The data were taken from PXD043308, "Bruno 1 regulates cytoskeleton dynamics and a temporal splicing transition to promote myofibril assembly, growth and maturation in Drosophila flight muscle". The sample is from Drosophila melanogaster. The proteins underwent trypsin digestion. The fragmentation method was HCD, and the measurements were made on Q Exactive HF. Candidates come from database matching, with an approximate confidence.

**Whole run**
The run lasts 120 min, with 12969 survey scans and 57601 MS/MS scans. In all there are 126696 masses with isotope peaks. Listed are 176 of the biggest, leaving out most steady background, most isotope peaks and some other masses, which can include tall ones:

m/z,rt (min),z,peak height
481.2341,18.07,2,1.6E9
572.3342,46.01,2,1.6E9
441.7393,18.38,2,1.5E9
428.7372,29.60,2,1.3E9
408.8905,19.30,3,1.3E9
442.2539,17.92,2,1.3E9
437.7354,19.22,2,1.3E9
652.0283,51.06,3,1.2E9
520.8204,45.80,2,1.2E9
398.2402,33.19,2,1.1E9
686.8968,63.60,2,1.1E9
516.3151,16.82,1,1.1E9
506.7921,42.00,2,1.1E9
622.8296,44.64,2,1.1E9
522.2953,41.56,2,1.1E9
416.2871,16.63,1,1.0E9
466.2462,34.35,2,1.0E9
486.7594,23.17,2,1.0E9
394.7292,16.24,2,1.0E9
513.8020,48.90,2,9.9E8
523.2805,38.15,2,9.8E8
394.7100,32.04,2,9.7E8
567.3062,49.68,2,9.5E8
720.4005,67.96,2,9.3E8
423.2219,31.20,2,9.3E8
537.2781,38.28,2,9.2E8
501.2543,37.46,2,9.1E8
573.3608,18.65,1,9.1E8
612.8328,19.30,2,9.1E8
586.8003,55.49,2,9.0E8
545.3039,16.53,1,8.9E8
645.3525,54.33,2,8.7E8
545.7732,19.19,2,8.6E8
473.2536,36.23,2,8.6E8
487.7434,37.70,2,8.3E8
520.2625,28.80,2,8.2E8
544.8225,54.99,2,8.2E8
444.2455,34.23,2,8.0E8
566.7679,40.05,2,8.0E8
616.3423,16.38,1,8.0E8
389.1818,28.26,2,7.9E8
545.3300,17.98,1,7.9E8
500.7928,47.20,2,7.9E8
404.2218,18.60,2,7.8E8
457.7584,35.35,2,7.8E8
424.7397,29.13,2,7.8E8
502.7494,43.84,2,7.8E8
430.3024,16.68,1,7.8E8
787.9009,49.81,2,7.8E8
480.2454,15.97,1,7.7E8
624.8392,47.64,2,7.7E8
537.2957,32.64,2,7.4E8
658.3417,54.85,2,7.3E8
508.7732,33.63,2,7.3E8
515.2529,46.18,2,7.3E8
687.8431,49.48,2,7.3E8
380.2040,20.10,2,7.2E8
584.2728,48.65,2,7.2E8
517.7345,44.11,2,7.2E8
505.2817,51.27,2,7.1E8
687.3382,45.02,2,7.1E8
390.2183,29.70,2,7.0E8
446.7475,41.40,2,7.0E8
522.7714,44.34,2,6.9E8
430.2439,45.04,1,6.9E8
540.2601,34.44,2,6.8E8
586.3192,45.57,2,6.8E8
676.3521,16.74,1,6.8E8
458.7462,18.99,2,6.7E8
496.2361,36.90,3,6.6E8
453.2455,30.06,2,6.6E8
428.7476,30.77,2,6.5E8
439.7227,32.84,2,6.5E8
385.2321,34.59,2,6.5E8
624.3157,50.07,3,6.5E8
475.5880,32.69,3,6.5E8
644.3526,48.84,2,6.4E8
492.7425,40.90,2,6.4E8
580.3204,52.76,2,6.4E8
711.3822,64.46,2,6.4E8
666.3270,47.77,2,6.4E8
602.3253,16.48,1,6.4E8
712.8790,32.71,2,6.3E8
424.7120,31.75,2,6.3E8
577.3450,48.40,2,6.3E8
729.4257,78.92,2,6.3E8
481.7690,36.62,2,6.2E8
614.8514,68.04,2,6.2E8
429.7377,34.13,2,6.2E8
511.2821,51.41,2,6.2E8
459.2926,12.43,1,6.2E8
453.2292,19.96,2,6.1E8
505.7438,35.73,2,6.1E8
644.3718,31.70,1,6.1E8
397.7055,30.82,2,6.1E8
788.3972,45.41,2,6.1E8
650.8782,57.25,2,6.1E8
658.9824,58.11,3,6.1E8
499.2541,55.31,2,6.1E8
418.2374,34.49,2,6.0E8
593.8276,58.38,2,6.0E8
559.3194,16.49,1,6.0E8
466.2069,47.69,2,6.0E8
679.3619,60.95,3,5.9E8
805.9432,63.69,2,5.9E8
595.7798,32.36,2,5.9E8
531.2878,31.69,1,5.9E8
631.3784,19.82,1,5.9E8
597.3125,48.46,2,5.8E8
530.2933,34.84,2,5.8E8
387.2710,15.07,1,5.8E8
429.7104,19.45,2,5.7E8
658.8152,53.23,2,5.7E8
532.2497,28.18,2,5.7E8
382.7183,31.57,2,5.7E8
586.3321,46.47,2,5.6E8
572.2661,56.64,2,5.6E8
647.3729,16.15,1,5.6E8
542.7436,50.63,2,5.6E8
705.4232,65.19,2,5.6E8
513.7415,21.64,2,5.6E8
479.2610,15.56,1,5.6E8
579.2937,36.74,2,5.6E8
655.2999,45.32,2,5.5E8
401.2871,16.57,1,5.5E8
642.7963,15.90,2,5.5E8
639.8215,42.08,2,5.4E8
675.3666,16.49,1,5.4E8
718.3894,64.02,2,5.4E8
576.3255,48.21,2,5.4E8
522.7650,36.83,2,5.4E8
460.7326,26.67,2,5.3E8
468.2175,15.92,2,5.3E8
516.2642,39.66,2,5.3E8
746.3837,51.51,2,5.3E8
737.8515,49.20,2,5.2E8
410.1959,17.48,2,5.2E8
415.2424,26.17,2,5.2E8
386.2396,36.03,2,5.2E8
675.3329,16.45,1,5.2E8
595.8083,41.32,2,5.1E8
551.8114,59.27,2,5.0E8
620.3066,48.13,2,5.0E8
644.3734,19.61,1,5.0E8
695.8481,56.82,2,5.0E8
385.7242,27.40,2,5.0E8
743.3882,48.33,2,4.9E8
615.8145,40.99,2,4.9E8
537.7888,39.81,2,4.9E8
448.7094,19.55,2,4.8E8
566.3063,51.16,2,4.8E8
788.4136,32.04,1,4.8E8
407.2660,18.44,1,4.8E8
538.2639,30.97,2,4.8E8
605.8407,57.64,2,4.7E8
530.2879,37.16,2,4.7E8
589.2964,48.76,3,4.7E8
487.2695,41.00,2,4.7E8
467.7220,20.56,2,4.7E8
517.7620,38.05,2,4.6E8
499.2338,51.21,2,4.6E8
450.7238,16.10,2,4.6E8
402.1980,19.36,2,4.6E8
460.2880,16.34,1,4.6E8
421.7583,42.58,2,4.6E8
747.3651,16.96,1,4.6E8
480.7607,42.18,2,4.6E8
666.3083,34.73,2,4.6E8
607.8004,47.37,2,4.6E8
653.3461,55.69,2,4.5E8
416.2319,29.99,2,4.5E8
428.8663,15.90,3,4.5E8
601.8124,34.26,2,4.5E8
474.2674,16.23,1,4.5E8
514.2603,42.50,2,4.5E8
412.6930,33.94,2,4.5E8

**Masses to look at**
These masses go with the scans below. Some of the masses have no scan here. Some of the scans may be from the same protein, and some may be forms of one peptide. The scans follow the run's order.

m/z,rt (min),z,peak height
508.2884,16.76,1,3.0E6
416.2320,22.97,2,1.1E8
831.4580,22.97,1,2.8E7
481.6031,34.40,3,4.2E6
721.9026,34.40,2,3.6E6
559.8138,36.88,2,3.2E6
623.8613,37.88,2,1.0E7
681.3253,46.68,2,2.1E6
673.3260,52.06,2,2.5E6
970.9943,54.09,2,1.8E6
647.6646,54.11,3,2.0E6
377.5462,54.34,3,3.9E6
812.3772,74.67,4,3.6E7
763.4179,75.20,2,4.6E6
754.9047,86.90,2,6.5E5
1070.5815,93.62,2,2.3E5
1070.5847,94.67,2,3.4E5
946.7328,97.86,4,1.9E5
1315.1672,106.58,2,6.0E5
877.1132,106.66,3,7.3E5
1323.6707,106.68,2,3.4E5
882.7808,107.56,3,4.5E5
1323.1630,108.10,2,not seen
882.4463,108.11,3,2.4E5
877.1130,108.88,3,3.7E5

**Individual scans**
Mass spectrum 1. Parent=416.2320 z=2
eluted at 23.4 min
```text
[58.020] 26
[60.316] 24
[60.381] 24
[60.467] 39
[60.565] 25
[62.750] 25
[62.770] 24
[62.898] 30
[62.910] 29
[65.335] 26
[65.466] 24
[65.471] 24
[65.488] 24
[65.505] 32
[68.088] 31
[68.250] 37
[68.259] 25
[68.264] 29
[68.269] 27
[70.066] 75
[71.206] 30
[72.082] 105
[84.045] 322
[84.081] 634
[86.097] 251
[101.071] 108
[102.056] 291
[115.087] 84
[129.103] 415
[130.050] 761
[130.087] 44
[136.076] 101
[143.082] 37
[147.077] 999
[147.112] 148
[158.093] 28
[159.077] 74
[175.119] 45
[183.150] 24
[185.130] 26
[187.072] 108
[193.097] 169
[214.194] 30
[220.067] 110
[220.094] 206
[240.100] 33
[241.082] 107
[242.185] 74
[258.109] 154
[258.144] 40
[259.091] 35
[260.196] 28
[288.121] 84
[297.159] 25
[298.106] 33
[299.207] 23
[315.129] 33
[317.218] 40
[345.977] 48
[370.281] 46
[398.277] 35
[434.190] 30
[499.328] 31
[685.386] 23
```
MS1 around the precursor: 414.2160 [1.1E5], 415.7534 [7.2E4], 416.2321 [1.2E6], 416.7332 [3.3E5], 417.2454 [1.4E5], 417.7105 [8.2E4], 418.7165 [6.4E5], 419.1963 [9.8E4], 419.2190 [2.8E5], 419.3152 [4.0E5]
Interpreted peaks:
147.08 y1
434.19 y4
242.19 b2
299.21 b3
398.28 b4
499.33 b5
685.39 b7
130.05 y1-17
258.11 y2-18
259.09 y2-17
315.13 y3-18
214.19 a2
370.28 a4
258.14 internal GVT
288.12 internal TGE
72.08 immonium V
84.05 immonium E-18
84.08 immonium K-17
86.10 immonium L/I
101.07 immonium Q
102.06 immonium E
Putative peptide: KLGVTGEQ
Est. probability: 0.98
From: Phosphate carrier protein, mitochondrial (Mpcp1, Q7JUS9)

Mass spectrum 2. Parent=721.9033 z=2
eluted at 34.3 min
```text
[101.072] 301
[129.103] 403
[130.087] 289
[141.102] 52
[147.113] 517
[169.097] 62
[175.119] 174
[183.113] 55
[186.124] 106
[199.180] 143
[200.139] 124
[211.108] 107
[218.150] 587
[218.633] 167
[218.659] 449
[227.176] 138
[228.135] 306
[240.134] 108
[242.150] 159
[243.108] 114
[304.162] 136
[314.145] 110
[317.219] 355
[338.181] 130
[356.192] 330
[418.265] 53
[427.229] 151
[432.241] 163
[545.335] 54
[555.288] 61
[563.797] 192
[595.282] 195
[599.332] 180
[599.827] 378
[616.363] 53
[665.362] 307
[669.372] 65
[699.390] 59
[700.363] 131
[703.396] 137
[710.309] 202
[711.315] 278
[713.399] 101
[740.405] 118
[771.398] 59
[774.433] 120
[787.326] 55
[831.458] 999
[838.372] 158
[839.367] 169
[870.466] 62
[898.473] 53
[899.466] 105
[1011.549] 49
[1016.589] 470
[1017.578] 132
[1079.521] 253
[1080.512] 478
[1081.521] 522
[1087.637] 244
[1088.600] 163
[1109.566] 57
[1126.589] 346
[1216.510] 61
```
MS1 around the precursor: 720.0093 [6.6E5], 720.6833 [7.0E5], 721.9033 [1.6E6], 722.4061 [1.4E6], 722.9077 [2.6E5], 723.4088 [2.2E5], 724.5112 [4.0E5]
Interpreted peaks:
147.11 y1
218.15 y2
317.22 y3
432.24 y4
545.34 y5
616.36 y6
703.40 y7
774.43 y8
831.46 y9
1016.59 y10
665.36 y13^2
228.14 b2
356.19 b3
427.23 b4
669.37 b6
740.41 b7
898.47 b9
1011.55 b10
1126.59 b11
563.80 b11^2
129.10 y1-18
130.09 y1-17
599.33 y6-17
599.83 y12-17^2
211.11 b2-17
338.18 b3-18
1109.57 b11-17
555.29 b11-17^2
200.14 a2
713.40 parent-17^2
243.11 internal NQ
314.15 internal NQA
101.07 immonium Q
Putative peptide: LNQAK[+57.0215]GASALDVAK
Est. probability: 0.90
From: Phosphate carrier protein, mitochondrial (Mpcp1, Q7JUS9)

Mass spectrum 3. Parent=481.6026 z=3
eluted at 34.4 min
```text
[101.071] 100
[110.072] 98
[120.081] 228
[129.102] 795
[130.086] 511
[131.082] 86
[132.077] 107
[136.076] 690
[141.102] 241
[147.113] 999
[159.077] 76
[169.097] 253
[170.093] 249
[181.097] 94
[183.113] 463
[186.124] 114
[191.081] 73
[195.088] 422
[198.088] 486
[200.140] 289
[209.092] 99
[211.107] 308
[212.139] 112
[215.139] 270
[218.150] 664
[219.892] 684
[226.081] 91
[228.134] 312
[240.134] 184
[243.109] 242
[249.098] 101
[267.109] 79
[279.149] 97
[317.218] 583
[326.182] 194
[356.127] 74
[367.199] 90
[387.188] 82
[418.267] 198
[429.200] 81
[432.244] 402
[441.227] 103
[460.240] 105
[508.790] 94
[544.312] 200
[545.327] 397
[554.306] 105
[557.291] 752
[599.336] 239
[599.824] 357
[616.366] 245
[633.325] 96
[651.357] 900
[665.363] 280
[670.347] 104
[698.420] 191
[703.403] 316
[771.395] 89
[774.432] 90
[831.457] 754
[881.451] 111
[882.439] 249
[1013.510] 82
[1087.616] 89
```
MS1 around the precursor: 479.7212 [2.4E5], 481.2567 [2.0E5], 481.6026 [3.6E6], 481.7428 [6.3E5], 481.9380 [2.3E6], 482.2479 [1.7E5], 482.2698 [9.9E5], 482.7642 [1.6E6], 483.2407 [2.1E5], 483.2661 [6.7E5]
The same neutral mass as scan 2, at another charge and at about the same time. Recurring here: scan 2's y3, y4, y5, y6, y7, y8, y9 and y13^2.
Interpreted peaks:
147.11 y1
218.15 y2
317.22 y3
432.24 y4
545.33 y5
616.37 y6
703.40 y7
774.43 y8
831.46 y9
508.79 y10^2
1087.62 y11
544.31 y11^2
665.36 y13^2
228.13 b2
129.10 y1-18
130.09 y1-17
599.34 y6-17
599.82 y12-17^2
211.11 b2-17
651.36 b6-18
326.18 b6-18^2
881.45 b9-17
441.23 b9-17^2
200.14 a2
131.08 internal AS-28
159.08 internal AS
243.11 internal NQ
387.19 internal SALD
101.07 immonium Q
Putative peptide: LNQAK[+57.0215]GASALDVAK
Est. probability: 0.90
From: Phosphate carrier protein, mitochondrial (Mpcp1, Q7JUS9)

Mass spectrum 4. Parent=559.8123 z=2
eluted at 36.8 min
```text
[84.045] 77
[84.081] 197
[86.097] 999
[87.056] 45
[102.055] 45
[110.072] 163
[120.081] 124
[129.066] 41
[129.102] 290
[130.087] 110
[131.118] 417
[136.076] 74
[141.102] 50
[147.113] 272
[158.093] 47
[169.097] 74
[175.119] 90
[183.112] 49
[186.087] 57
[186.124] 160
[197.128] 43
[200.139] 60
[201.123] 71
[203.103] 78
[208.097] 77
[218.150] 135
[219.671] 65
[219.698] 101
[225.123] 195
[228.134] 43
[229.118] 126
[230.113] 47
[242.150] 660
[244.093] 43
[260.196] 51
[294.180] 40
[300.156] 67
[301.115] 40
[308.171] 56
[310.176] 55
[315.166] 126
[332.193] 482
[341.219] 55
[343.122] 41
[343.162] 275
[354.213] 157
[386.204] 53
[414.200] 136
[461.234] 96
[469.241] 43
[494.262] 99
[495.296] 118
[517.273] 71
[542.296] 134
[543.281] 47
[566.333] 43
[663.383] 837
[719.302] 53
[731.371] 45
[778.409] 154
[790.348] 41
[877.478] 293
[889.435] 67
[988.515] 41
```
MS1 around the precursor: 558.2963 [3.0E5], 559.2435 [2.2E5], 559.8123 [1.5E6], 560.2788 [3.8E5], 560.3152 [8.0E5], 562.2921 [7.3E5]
Interpreted peaks:
147.11 y1
310.18 y2
495.30 y3
566.33 y4
663.38 y5
332.19 y5^2
778.41 y6
877.48 y7
242.15 b2
341.22 b3
129.10 y1-18
130.09 y1-17
988.52 y8-17
494.26 y8-18^2
225.12 b2-17
141.10 internal PA-28
169.10 internal PA
200.14 internal QV-28
228.13 internal QV
343.16 internal QVD
354.21 internal PAK[+57.0215]
469.24 internal DPAK[+57.0215]
517.27 internal PAK[+57.0215]Y
84.05 immonium Q-17
84.08 immonium K-17
86.10 immonium L/I
136.08 immonium Y
Putative peptide: LQVDPAK[+57.0215]YK
Est. probability: 0.90
From: Phosphate carrier protein, mitochondrial (Mpcp1, Q7JUS9)

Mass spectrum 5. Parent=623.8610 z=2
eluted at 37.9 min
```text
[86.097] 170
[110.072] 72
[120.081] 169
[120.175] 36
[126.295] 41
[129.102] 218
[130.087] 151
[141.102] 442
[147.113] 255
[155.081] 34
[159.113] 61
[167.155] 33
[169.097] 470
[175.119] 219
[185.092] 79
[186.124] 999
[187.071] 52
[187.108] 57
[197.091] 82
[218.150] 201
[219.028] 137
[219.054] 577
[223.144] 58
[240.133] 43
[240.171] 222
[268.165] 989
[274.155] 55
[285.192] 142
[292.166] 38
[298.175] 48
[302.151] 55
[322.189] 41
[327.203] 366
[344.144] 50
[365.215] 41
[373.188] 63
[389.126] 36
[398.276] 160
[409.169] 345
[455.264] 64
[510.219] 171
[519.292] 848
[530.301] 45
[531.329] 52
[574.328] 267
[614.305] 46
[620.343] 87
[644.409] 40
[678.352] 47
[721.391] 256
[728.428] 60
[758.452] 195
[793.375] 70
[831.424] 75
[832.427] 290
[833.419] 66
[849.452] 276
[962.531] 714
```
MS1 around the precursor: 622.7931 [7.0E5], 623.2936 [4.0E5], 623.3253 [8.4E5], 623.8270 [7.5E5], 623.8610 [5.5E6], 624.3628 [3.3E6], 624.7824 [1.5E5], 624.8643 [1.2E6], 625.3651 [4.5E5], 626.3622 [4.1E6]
Interpreted peaks:
147.11 y1
218.15 y2
365.22 y3
519.29 y5
620.34 y6
721.39 y7
849.45 y8
962.53 y9
574.33 y10^2
285.19 b2
398.28 b3
728.43 b6
129.10 y1-18
130.09 y1-17
832.43 y8-17
268.17 b2-17
155.08 internal PG
302.15 internal PGF
373.19 internal PGFA
86.10 immonium L/I
120.08 immonium F
Putative peptide: VK[+57.0215]IQTTPGFAK
Est. probability: 0.75
From: Phosphate carrier protein, mitochondrial (Mpcp1, Q7JUS9), if the peptide is right

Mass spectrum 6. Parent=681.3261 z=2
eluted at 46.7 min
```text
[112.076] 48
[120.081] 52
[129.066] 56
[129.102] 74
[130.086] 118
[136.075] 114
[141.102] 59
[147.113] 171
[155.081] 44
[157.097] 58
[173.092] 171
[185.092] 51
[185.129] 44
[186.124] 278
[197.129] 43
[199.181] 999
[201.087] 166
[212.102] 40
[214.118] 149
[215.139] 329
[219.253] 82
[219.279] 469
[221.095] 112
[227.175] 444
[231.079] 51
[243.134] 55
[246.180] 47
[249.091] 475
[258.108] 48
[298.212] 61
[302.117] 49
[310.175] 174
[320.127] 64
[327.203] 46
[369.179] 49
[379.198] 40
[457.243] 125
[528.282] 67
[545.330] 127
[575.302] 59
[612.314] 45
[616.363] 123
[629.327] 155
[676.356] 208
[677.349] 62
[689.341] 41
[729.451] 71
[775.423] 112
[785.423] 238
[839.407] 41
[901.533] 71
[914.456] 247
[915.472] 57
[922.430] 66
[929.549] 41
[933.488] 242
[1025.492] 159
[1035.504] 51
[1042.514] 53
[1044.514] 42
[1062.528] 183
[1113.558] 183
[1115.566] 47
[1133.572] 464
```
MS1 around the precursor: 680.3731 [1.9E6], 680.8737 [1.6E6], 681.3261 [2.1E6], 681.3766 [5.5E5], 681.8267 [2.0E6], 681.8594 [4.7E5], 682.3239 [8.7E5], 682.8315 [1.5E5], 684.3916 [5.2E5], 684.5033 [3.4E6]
Interpreted peaks:
147.11 y1
310.18 y2
457.24 y3
528.28 y4
629.33 y5
785.42 y7
914.46 y8
1042.51 y9
1113.56 y10
249.09 b2
320.13 b3
129.10 y1-18
130.09 y1-17
1025.49 y9-17
185.09 b2-64
231.08 b2-18
302.12 b3-18
221.10 a2
120.08 immonium F
136.08 immonium Y
Putative peptide: M[+15.9949]TAQEGVTAFYK
Est. probability: 0.99
From: Phosphate carrier protein, mitochondrial (Mpcp1, Q7JUS9)
Further peaks fit a co-eluting peptide: LIAEGTVTAEEVK [z=2] - b2 227.18, y2 246.18, b3 298.21, y5 575.30, y7 775.42, y9 933.49, y10 1062.53, y11 1133.57

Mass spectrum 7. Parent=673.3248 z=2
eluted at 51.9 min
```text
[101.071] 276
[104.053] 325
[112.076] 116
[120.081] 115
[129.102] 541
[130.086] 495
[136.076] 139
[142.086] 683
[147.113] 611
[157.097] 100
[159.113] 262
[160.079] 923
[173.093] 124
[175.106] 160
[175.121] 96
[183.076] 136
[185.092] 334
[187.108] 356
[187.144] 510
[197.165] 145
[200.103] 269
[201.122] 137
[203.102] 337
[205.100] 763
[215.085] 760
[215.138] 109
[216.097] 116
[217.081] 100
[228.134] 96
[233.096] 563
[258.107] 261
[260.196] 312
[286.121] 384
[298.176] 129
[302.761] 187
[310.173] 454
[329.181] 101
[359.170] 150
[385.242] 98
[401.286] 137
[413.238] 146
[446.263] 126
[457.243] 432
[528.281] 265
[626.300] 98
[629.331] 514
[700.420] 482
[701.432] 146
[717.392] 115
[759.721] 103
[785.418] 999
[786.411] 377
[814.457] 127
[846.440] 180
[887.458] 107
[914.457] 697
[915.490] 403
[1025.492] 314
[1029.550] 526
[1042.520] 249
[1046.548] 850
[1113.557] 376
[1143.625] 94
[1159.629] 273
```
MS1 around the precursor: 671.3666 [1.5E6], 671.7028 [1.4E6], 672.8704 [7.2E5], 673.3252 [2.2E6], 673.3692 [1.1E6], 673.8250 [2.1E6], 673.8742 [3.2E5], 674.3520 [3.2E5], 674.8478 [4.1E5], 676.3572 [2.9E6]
Relative to scan 6, this peptide measures about 16.00 Da lighter. Shared peaks include scan 6's y2, y3, y4, y5, y7, y8, y9 and y10.
Interpreted peaks:
147.11 y1
310.17 y2
457.24 y3
528.28 y4
629.33 y5
785.42 y7
914.46 y8
1042.52 y9
1113.56 y10
233.10 b2
129.10 y1-18
130.09 y1-17
1025.49 y9-17
215.09 b2-18
286.12 b3-18
205.10 a2
157.10 internal GV
173.09 internal TA
200.10 internal AQ
201.12 internal VT
258.11 internal QE
329.18 internal GVTA
101.07 immonium Q
104.05 immonium M
120.08 immonium F
136.08 immonium Y
Putative peptide: MTAQEGVTAFYK
Est. probability: 0.99
From: Phosphate carrier protein, mitochondrial (Mpcp1, Q7JUS9)

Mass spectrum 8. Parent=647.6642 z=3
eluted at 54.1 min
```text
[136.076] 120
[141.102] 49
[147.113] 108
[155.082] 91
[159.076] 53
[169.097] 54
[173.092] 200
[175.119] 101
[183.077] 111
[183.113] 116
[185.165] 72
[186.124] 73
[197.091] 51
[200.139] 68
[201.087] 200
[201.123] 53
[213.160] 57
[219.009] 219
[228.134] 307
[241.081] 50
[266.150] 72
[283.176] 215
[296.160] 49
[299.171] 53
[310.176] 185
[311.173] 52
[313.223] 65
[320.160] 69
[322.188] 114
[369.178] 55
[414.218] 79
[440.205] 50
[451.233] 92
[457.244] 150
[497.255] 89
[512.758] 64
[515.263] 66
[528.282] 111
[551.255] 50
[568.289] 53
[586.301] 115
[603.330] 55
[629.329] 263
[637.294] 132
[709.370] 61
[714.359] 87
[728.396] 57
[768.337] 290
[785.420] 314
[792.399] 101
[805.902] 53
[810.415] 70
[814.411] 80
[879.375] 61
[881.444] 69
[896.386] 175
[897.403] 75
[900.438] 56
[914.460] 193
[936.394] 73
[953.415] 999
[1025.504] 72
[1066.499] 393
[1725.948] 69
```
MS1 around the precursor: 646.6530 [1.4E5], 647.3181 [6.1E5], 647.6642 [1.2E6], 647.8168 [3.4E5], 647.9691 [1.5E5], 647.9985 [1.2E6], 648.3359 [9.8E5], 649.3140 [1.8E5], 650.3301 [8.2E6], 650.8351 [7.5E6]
Against scan 7, the neutral mass is about 595.34 Da heavier. Recurring here: that scan's y1, y2, y3, y4, y5, y7 and y8.
Interpreted peaks:
147.11 y1
310.18 y2
457.24 y3
528.28 y4
629.33 y5
728.40 y6
785.42 y7
914.46 y8
814.41 y14^2
201.09 b2
1025.50 y9-17
512.76 y9-18^2
805.90 y14-17^2
183.08 b2-18
296.16 b3-18
709.37 b6-18
810.42 b7-18
173.09 a2
320.16 internal TAF
414.22 internal PK[+57.0215]M
515.26 internal PK[+57.0215]MT
586.30 internal PK[+57.0215]MTA
714.36 internal PK[+57.0215]MTAQ
136.08 immonium Y
Putative peptide: EALPK[+57.0215]MTAQEGVTAFYK
Est. probability: 0.70
From: Phosphate carrier protein, mitochondrial (Mpcp1, Q7JUS9), if the peptide is right

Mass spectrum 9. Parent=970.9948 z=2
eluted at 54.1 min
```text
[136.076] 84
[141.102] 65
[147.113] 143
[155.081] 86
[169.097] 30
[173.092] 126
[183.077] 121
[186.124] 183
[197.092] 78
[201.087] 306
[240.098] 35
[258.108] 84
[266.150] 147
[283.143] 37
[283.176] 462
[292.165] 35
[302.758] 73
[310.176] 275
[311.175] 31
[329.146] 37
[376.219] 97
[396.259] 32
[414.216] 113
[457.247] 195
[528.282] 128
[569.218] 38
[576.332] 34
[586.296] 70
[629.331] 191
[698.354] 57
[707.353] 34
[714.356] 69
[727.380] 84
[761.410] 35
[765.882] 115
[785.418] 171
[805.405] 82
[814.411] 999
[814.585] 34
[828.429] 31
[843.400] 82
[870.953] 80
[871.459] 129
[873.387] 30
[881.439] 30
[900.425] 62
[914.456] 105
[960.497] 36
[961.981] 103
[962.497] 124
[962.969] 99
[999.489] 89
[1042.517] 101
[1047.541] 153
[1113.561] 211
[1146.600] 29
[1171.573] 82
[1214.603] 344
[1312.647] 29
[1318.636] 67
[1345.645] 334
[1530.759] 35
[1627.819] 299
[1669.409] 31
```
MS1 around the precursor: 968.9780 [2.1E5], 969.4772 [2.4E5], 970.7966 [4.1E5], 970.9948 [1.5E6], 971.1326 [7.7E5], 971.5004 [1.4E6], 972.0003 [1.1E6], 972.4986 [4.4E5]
Compared with scan 7, the neutral mass is about 595.34 Da heavier. Shared peaks include scan 7's y2, y3, y4, y5, y7, y8, y9 and y10. Moved by the same mass: that scan's b2 to 828.43 (b7 here).
Interpreted peaks:
147.11 y1
310.18 y2
457.25 y3
528.28 y4
629.33 y5
785.42 y7
914.46 y8
1042.52 y9
1113.56 y10
1214.60 y11
1345.65 y12
1530.76 y13
765.88 y13^2
1627.82 y14
814.41 y14^2
870.95 y15^2
201.09 b2
727.38 b6
828.43 b7
1312.65 b12
707.35 b13^2
292.17 y2-18
805.41 y14-18^2
183.08 b2-18
698.35 b13-18^2
173.09 a2
961.98 parent-18^2
240.10 internal QE-18
258.11 internal QE
283.18 internal PK[+57.0215]
329.15 internal AQE
396.26 internal LPK[+57.0215]
414.22 internal PK[+57.0215]M
714.36 internal PK[+57.0215]MTAQ
136.08 immonium Y
871.46 y15^2 13C
Putative peptide: EALPK[+57.0215]MTAQEGVTAFYK
Est. probability: 0.90
From: Phosphate carrier protein, mitochondrial (Mpcp1, Q7JUS9)

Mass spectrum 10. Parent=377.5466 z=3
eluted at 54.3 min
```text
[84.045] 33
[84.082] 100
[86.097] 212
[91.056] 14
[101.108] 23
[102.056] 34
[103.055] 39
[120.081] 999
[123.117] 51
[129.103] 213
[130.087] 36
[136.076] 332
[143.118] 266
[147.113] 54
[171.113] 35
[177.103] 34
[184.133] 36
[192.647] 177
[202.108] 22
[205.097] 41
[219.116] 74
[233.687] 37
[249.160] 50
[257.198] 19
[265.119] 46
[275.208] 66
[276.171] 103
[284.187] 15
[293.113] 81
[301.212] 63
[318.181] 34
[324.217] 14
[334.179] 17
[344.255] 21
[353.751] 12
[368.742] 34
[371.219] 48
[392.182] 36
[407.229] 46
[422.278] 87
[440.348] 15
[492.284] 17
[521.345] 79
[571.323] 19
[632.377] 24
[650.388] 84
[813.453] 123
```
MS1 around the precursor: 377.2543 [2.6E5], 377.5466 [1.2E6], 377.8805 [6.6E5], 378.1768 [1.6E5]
Interpreted peaks:
147.11 y1
275.21 y2
422.28 y3
521.35 y4
650.39 y5
813.45 y6
407.23 y6^2
492.28 y8^2
205.10 b2
318.18 b3
129.10 y1-18
130.09 y1-17
257.20 y2-18
632.38 y5-18
177.10 a2
143.12 internal GL-28
171.11 internal GL
265.12 internal YE-28
276.17 internal FK
293.11 internal YE
334.18 internal GLY
392.18 internal YEV
84.05 immonium E-18
84.08 immonium K-17
86.10 immonium L/I
101.11 immonium K
102.06 immonium E
120.08 immonium F
136.08 immonium Y
Putative peptide: FGLYEVFKK
Est. probability: 0.99
From: Phosphate carrier protein, mitochondrial (Mpcp1, Q7JUS9)

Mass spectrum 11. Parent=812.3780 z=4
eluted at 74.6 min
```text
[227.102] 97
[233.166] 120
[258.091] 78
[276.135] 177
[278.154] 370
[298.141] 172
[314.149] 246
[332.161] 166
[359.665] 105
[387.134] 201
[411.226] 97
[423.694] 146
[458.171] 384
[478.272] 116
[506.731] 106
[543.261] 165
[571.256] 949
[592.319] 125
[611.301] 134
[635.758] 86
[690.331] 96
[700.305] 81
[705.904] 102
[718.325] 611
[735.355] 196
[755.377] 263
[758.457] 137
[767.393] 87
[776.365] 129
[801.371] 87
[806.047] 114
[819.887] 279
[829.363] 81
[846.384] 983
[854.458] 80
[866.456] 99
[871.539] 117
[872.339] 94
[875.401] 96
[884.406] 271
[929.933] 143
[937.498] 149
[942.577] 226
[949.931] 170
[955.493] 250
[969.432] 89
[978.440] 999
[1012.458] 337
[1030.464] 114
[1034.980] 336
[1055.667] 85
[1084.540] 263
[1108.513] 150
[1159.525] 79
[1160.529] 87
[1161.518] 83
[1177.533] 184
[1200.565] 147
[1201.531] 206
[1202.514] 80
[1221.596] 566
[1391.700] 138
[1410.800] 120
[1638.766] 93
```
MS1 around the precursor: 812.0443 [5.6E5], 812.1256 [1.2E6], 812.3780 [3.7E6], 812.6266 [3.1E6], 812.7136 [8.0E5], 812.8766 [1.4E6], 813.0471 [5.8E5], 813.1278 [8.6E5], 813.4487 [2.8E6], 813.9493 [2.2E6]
Interpreted peaks: nothing assigned
Putative peptide: unassigned
A peptide near this m/z would explain some peaks: C[+57.0215]PEALFQPSFLGMESC[+57.0215]GIHETVYNSIMK [z=4] - b2 258.09, y2 278.15, b3 387.13, b4 458.17, y4 478.27, b5 571.26, b6 718.33, y6 755.38, b7 846.38, y8 955.49, b9 1030.46, y9 1084.54, b10 1177.53, y10 1221.60, y12 1391.70, y14 1638.77

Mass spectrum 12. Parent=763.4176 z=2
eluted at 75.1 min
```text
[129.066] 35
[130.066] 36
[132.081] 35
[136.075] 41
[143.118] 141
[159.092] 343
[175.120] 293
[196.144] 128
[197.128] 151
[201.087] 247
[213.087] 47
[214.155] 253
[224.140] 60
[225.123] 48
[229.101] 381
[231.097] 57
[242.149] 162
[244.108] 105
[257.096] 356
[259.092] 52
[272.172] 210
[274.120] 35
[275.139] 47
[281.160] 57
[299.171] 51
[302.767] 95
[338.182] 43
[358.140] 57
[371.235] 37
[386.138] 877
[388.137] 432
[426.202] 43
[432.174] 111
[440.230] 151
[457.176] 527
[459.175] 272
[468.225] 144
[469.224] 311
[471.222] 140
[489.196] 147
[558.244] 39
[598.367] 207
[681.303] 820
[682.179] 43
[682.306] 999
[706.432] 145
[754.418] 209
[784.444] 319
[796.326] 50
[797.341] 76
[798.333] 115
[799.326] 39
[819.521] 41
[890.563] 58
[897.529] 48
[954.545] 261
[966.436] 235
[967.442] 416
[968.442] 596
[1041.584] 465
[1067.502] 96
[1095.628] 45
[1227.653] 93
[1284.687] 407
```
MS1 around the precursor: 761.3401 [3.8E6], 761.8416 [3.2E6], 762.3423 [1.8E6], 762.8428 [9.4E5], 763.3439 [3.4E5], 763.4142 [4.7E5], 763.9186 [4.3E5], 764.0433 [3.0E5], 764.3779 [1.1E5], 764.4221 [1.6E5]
Interpreted peaks:
175.12 y1
272.17 y2
371.24 y3
598.37 y6
784.44 y7
897.53 y8
954.55 y9
1041.58 y10
1227.65 y11
1284.69 y12
242.15 b2
299.17 b3
224.14 b2-18
225.12 b2-17
281.16 b3-18
468.23 b4-17
214.16 a2
754.42 parent-18^2
159.09 immonium W
Putative peptide: QLGWSGLWGGLVPR
Est. probability: 0.99
From: Phosphate carrier protein, mitochondrial (Mpcp1, Q7JUS9)

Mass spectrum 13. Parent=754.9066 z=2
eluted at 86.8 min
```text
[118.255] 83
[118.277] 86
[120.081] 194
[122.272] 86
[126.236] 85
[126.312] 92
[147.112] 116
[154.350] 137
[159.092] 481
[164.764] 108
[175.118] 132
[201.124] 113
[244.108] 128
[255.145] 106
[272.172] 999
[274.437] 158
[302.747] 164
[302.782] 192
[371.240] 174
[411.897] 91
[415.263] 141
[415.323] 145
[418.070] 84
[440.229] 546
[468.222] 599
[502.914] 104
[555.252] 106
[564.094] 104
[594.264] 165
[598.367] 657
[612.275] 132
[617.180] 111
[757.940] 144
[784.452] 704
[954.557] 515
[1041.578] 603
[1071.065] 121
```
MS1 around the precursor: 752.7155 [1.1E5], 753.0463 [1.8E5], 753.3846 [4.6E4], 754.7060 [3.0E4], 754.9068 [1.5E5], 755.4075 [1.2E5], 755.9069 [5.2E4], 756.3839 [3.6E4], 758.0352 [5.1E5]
Relative to scan 12, this peptide measures about 17.02 Da lighter. Shared peaks include scan 12's y1, y2, y3, y6, y7, y9 and y10.
Interpreted peaks:
175.12 y1
272.17 y2
371.24 y3
598.37 y6
784.45 y7
954.56 y9
1041.58 y10
468.22 b4
555.25 b5
612.28 b6
255.15 y2-17
594.26 b6-18
440.23 a4
244.11 internal GW
159.09 immonium W
Putative peptide: [-17.0265]-QLGWSGLWGGLVPR
Est. probability: 0.99
From: Phosphate carrier protein, mitochondrial (Mpcp1, Q7JUS9)

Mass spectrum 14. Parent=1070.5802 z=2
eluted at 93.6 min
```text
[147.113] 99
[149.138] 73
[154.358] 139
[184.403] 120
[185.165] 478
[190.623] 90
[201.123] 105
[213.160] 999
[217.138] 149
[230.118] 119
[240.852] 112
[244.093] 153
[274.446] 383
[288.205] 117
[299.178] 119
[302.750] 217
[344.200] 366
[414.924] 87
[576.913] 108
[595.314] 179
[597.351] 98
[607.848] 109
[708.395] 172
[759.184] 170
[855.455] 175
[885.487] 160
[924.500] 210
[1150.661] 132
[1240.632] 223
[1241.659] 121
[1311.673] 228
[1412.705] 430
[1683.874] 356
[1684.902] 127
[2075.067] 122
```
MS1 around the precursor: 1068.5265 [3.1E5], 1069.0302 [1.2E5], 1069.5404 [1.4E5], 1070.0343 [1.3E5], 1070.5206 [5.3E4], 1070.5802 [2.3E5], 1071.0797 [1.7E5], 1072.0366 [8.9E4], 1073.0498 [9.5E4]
Interpreted peaks:
147.11 y1
595.31 y5
708.40 y6
855.46 y7
1240.63 y10
1311.67 y11
1412.71 y12
1683.87 y15
213.16 b2
344.20 b3
597.35 b6-18
185.17 a2
Putative peptide: IVMIGTLTAAQWFIYDAVK
Est. probability: 0.99
From: Phosphate carrier protein, mitochondrial (Mpcp1, Q7JUS9)

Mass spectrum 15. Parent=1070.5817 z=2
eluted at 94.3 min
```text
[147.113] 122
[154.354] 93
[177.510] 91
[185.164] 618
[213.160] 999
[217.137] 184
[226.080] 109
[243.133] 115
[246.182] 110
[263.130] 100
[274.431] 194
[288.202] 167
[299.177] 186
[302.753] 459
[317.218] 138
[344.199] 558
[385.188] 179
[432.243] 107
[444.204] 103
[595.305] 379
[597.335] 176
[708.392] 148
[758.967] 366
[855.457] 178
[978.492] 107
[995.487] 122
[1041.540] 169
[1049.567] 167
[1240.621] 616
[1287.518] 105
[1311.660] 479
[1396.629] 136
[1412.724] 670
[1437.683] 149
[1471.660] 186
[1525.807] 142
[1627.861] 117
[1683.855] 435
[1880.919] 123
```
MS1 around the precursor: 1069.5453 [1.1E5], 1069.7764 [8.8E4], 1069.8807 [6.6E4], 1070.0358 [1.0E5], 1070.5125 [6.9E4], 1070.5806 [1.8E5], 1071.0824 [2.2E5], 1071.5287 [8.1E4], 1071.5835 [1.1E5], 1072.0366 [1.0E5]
Same precursor as scan 14. Recurring here: scan 14's y1, y5, y6, y7, y10, y11, y12 and y15.
Interpreted peaks:
147.11 y1
246.18 y2
317.22 y3
432.24 y4
595.31 y5
708.39 y6
855.46 y7
1041.54 y8
1240.62 y10
1311.66 y11
1412.72 y12
1525.81 y13
1683.86 y15
213.16 b2
344.20 b3
597.34 b6-18
185.16 a2
Putative peptide: IVMIGTLTAAQWFIYDAVK
Est. probability: 0.99
From: Phosphate carrier protein, mitochondrial (Mpcp1, Q7JUS9)

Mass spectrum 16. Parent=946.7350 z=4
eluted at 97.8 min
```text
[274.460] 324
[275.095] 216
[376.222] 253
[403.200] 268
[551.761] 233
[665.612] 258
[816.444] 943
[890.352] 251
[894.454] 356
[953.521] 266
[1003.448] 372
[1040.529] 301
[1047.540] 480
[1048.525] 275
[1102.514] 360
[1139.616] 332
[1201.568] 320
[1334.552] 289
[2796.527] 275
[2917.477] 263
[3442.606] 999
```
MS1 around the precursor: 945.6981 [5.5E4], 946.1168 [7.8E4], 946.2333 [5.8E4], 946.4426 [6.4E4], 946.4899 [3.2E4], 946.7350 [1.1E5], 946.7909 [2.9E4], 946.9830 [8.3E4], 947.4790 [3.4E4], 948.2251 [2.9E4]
Interpreted peaks:
816.44 y8
1040.53 y10
1139.62 y11
890.35 b8
1003.45 b9
1102.51 b10
551.76 b10^2
1201.57 b11
Putative peptide: ADC[+57.0215]TKGEQLVVTFAAGYIAGVFC[+57.0215]AIVSHPADTVVSK isolated at M+2
Est. probability: 0.60
From: Phosphate carrier protein, mitochondrial (Mpcp1, Q7JUS9), if the peptide is right

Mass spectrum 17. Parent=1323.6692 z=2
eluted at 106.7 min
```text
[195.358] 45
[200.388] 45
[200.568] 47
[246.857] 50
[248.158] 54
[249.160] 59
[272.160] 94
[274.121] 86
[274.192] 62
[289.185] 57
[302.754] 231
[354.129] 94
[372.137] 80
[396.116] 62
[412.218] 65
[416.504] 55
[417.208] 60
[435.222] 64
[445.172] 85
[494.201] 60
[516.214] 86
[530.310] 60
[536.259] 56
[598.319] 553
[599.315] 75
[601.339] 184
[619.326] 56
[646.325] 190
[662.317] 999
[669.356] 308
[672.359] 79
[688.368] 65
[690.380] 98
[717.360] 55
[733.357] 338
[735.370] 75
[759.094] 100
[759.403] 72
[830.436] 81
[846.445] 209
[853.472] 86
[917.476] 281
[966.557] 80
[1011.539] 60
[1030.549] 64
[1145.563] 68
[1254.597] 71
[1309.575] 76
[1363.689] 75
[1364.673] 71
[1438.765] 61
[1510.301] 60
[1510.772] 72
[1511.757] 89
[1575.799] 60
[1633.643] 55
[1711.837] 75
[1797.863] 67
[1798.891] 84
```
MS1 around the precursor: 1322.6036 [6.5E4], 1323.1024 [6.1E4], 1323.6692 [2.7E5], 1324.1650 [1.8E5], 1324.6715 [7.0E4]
Interpreted peaks:
289.19 y3
662.32 y6
733.36 y7
846.45 y8
917.48 y9
1030.55 y10
1363.69 y13
1510.77 y14
1797.86 y17
272.16 b3
435.22 b4
690.38 b7
598.32 y6-64
669.36 y7-64
853.47 y9-64
966.56 y10-64
1575.80 y15-64
417.21 b4-18
601.34 b6-18
672.36 b7-18
759.40 b8-18
830.44 b9-18
445.17 internal APM[+15.9949]E
516.21 internal PM[+15.9949]EAA
Putative peptide: TGLYLAASASAEFFADIALAPM[+15.9949]EAAK isolated at M+1
Est. probability: 0.90
From: Phosphate carrier protein, mitochondrial (Mpcp1, Q7JUS9)

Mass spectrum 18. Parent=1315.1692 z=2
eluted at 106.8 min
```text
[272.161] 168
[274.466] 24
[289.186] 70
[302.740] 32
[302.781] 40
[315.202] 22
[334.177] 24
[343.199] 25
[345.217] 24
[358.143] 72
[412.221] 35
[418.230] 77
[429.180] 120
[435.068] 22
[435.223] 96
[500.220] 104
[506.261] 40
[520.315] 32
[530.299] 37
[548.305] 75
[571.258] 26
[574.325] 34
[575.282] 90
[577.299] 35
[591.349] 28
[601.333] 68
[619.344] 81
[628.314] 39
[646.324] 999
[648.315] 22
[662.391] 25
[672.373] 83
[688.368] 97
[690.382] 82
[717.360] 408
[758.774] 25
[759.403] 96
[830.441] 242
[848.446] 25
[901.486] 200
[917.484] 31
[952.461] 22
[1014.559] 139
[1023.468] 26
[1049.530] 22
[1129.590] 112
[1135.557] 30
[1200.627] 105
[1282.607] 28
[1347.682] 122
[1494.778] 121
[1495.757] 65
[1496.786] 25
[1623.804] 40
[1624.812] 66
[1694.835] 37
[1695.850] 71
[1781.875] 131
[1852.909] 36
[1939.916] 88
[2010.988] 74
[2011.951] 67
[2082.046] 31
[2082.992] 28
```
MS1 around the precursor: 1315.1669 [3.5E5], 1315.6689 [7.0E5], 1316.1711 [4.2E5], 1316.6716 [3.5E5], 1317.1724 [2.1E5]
Interpreted peaks:
289.19 y3
418.23 y4
646.32 y6
717.36 y7
830.44 y8
901.49 y9
1014.56 y10
1129.59 y11
1200.63 y12
1347.68 y13
1494.78 y14
1623.80 y15
1694.84 y16
1781.88 y17
1852.91 y18
1939.92 y19
2010.99 y20
2082.05 y21
272.16 b3
435.22 b4
548.31 b5
619.34 b6
690.38 b7
848.45 b9
1135.56 b12
1282.61 b13
628.31 y6-18
530.30 b5-18
601.33 b6-18
672.37 b7-18
759.40 b8-18
917.48 b10-18
520.32 a5
591.35 a6
334.18 internal GLY
343.20 internal LAAS
358.14 internal PME
429.18 internal APME
1624.81 y15 13C
1695.85 y16 13C
Putative peptide: TGLYLAASASAEFFADIALAPMEAAK
Est. probability: 0.99
From: Phosphate carrier protein, mitochondrial (Mpcp1, Q7JUS9)

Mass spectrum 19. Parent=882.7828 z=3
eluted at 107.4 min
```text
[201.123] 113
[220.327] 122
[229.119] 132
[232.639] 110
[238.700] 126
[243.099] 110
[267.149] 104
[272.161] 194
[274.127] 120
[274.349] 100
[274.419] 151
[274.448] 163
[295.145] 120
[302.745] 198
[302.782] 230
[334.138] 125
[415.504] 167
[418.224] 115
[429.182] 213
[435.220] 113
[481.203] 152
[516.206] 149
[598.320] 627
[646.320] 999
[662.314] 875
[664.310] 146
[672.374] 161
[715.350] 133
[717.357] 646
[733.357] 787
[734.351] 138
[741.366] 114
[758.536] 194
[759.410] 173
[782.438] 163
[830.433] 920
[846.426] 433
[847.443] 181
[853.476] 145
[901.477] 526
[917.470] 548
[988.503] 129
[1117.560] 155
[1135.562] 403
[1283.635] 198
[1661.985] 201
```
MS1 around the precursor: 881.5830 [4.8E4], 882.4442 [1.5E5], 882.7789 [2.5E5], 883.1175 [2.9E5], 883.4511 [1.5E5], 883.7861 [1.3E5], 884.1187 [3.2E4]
Interpreted peaks:
418.22 y4
662.31 y6
733.36 y7
846.43 y8
917.47 y9
272.16 b3
435.22 b4
1135.56 b12
201.12 y2-17
274.13 y5-18^2
598.32 y6-64
715.35 y7-18
782.44 y8-64
853.48 y9-64
672.37 b7-18
759.41 b8-18
830.43 b9-18
988.50 b11-18
1117.56 b12-18
229.12 internal DI
334.14 internal FAD
481.20 internal FFAD
516.21 internal PM[+15.9949]EAA
Putative peptide: TGLYLAASASAEFFADIALAPM[+15.9949]EAAK isolated at M+1
Est. probability: 0.90
From: Phosphate carrier protein, mitochondrial (Mpcp1, Q7JUS9)

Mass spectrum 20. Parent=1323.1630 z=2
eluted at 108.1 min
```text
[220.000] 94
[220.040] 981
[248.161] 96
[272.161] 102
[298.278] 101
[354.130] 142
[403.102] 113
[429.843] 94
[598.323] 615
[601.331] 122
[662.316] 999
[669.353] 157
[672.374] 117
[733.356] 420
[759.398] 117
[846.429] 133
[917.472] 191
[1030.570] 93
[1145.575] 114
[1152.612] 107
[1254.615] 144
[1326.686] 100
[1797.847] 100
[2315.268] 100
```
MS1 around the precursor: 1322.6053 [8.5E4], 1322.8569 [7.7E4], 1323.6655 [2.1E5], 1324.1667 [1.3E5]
Compared with scan 18, the neutral mass is about 15.99 Da heavier. The peaks in common include that scan's b3. Shifted by that mass: that scan's y6 to 662.32, y7 to 733.36, y8 to 846.43, y9 to 917.47, y10 to 1030.57.
Interpreted peaks:
662.32 y6
733.36 y7
846.43 y8
917.47 y9
1030.57 y10
1145.58 y11
1797.85 y17
272.16 b3
669.35 y7-64
601.33 b6-18
672.37 b7-18
759.40 b8-18
Putative peptide: TGLYLAASASAEFFADIALAPM[+15.9949]EAAK
Est. probability: 0.90
From: Phosphate carrier protein, mitochondrial (Mpcp1, Q7JUS9)

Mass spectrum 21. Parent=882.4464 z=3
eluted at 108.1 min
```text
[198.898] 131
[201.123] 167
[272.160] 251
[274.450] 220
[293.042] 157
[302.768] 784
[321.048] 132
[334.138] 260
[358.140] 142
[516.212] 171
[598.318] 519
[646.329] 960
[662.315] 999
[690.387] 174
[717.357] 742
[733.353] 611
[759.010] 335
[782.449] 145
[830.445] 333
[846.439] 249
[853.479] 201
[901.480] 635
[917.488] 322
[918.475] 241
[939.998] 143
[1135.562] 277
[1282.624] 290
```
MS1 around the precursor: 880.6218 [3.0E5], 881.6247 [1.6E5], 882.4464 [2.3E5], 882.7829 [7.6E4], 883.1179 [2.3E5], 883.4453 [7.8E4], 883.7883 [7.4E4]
Same neutral mass as scan 20, at another charge and at about the same time. Recurring here: scan 20's b3, y6, y7 and y8.
Interpreted peaks:
662.32 y6
733.35 y7
846.44 y8
272.16 b3
690.39 b7
1135.56 b12
1282.62 b13
201.12 y2-17
598.32 y6-64
853.48 y9-64
830.45 b9-18
334.14 internal FAD
516.21 internal PM[+15.9949]EAA
Putative peptide: TGLYLAASASAEFFADIALAPM[+15.9949]EAAK
Est. probability: 0.90
From: Phosphate carrier protein, mitochondrial (Mpcp1, Q7JUS9)

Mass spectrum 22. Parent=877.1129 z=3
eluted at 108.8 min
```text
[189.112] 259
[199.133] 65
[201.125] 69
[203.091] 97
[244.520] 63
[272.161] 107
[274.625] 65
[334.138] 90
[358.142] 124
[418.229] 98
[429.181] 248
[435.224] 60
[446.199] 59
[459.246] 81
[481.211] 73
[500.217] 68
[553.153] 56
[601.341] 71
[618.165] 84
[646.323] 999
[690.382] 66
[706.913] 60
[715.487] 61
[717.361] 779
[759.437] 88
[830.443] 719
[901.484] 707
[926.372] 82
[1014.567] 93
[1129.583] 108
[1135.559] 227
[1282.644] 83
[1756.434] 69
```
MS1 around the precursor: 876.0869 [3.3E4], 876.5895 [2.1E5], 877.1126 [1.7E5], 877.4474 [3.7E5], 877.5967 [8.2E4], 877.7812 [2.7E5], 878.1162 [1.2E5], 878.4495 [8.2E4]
The same neutral mass as scan 18, at another charge, but 2 min later. The peaks in common include scan 18's b12, y4, y6, y7, y8, y9, y10 and y11.
Interpreted peaks:
418.23 y4
646.32 y6
717.36 y7
830.44 y8
901.48 y9
1014.57 y10
1129.58 y11
272.16 b3
435.22 b4
690.38 b7
1135.56 b12
1282.64 b13
201.13 y2-17
334.14 internal FAD
358.14 internal PME
429.18 internal APME
481.21 internal FFAD
500.22 internal PMEAA
Putative peptide: TGLYLAASASAEFFADIALAPMEAAK
Est. probability: 0.90
From: Phosphate carrier protein, mitochondrial (Mpcp1, Q7JUS9)

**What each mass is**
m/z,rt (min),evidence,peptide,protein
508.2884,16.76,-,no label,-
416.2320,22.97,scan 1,KLGVTGEQ,Mpcp1
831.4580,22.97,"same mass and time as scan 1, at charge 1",KLGVTGEQ,Mpcp1
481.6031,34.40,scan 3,LNQAK[+57.0215]GASALDVAK,Mpcp1
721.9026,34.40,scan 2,LNQAK[+57.0215]GASALDVAK,Mpcp1
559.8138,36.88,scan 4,LQVDPAK[+57.0215]YK,Mpcp1
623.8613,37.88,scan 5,VK[+57.0215]IQTTPGFAK (uncertain),"Mpcp1, if the peptide is right"
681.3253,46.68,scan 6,M[+15.9949]TAQEGVTAFYK,Mpcp1
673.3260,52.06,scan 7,MTAQEGVTAFYK,Mpcp1
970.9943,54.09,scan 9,EALPK[+57.0215]MTAQEGVTAFYK,Mpcp1
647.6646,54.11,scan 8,EALPK[+57.0215]MTAQEGVTAFYK (uncertain),"Mpcp1, if the peptide is right"
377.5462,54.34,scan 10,FGLYEVFKK,Mpcp1
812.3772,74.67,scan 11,no label,-
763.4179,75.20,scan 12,QLGWSGLWGGLVPR,Mpcp1
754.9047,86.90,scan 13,[-17.0265]-QLGWSGLWGGLVPR,Mpcp1
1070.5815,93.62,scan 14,IVMIGTLTAAQWFIYDAVK,Mpcp1
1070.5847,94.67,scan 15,IVMIGTLTAAQWFIYDAVK,Mpcp1
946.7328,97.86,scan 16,ADC[+57.0215]TKGEQLVVTFAAGYIAGVFC[+57.0215]AIVSHPADTVVSK isolated at M+2 (uncertain),"Mpcp1, if the peptide is right"
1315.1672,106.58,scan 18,TGLYLAASASAEFFADIALAPMEAAK,Mpcp1
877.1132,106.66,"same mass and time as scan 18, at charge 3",TGLYLAASASAEFFADIALAPMEAAK,Mpcp1
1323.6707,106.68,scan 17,TGLYLAASASAEFFADIALAPM[+15.9949]EAAK isolated at M+1,Mpcp1
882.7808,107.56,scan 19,TGLYLAASASAEFFADIALAPM[+15.9949]EAAK isolated at M+1,Mpcp1
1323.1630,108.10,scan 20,TGLYLAASASAEFFADIALAPM[+15.9949]EAAK,Mpcp1
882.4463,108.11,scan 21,TGLYLAASASAEFFADIALAPM[+15.9949]EAAK,Mpcp1
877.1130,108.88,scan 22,TGLYLAASASAEFFADIALAPMEAAK,Mpcp1

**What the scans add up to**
- Scans 1, 2, 3, 4, 6, 7, 9, 10, 12, 13, 14, 15, 17, 18, 19, 20, 21 and 22: 9 peptides of Phosphate carrier protein, mitochondrial (Mpcp1, Q7JUS9). These scans cover residues 103-111, 148-156, 172-197, 212-228, 301-347 and 367-374 of its 374 residues. Scans 5, 8 and 16 may belong here too.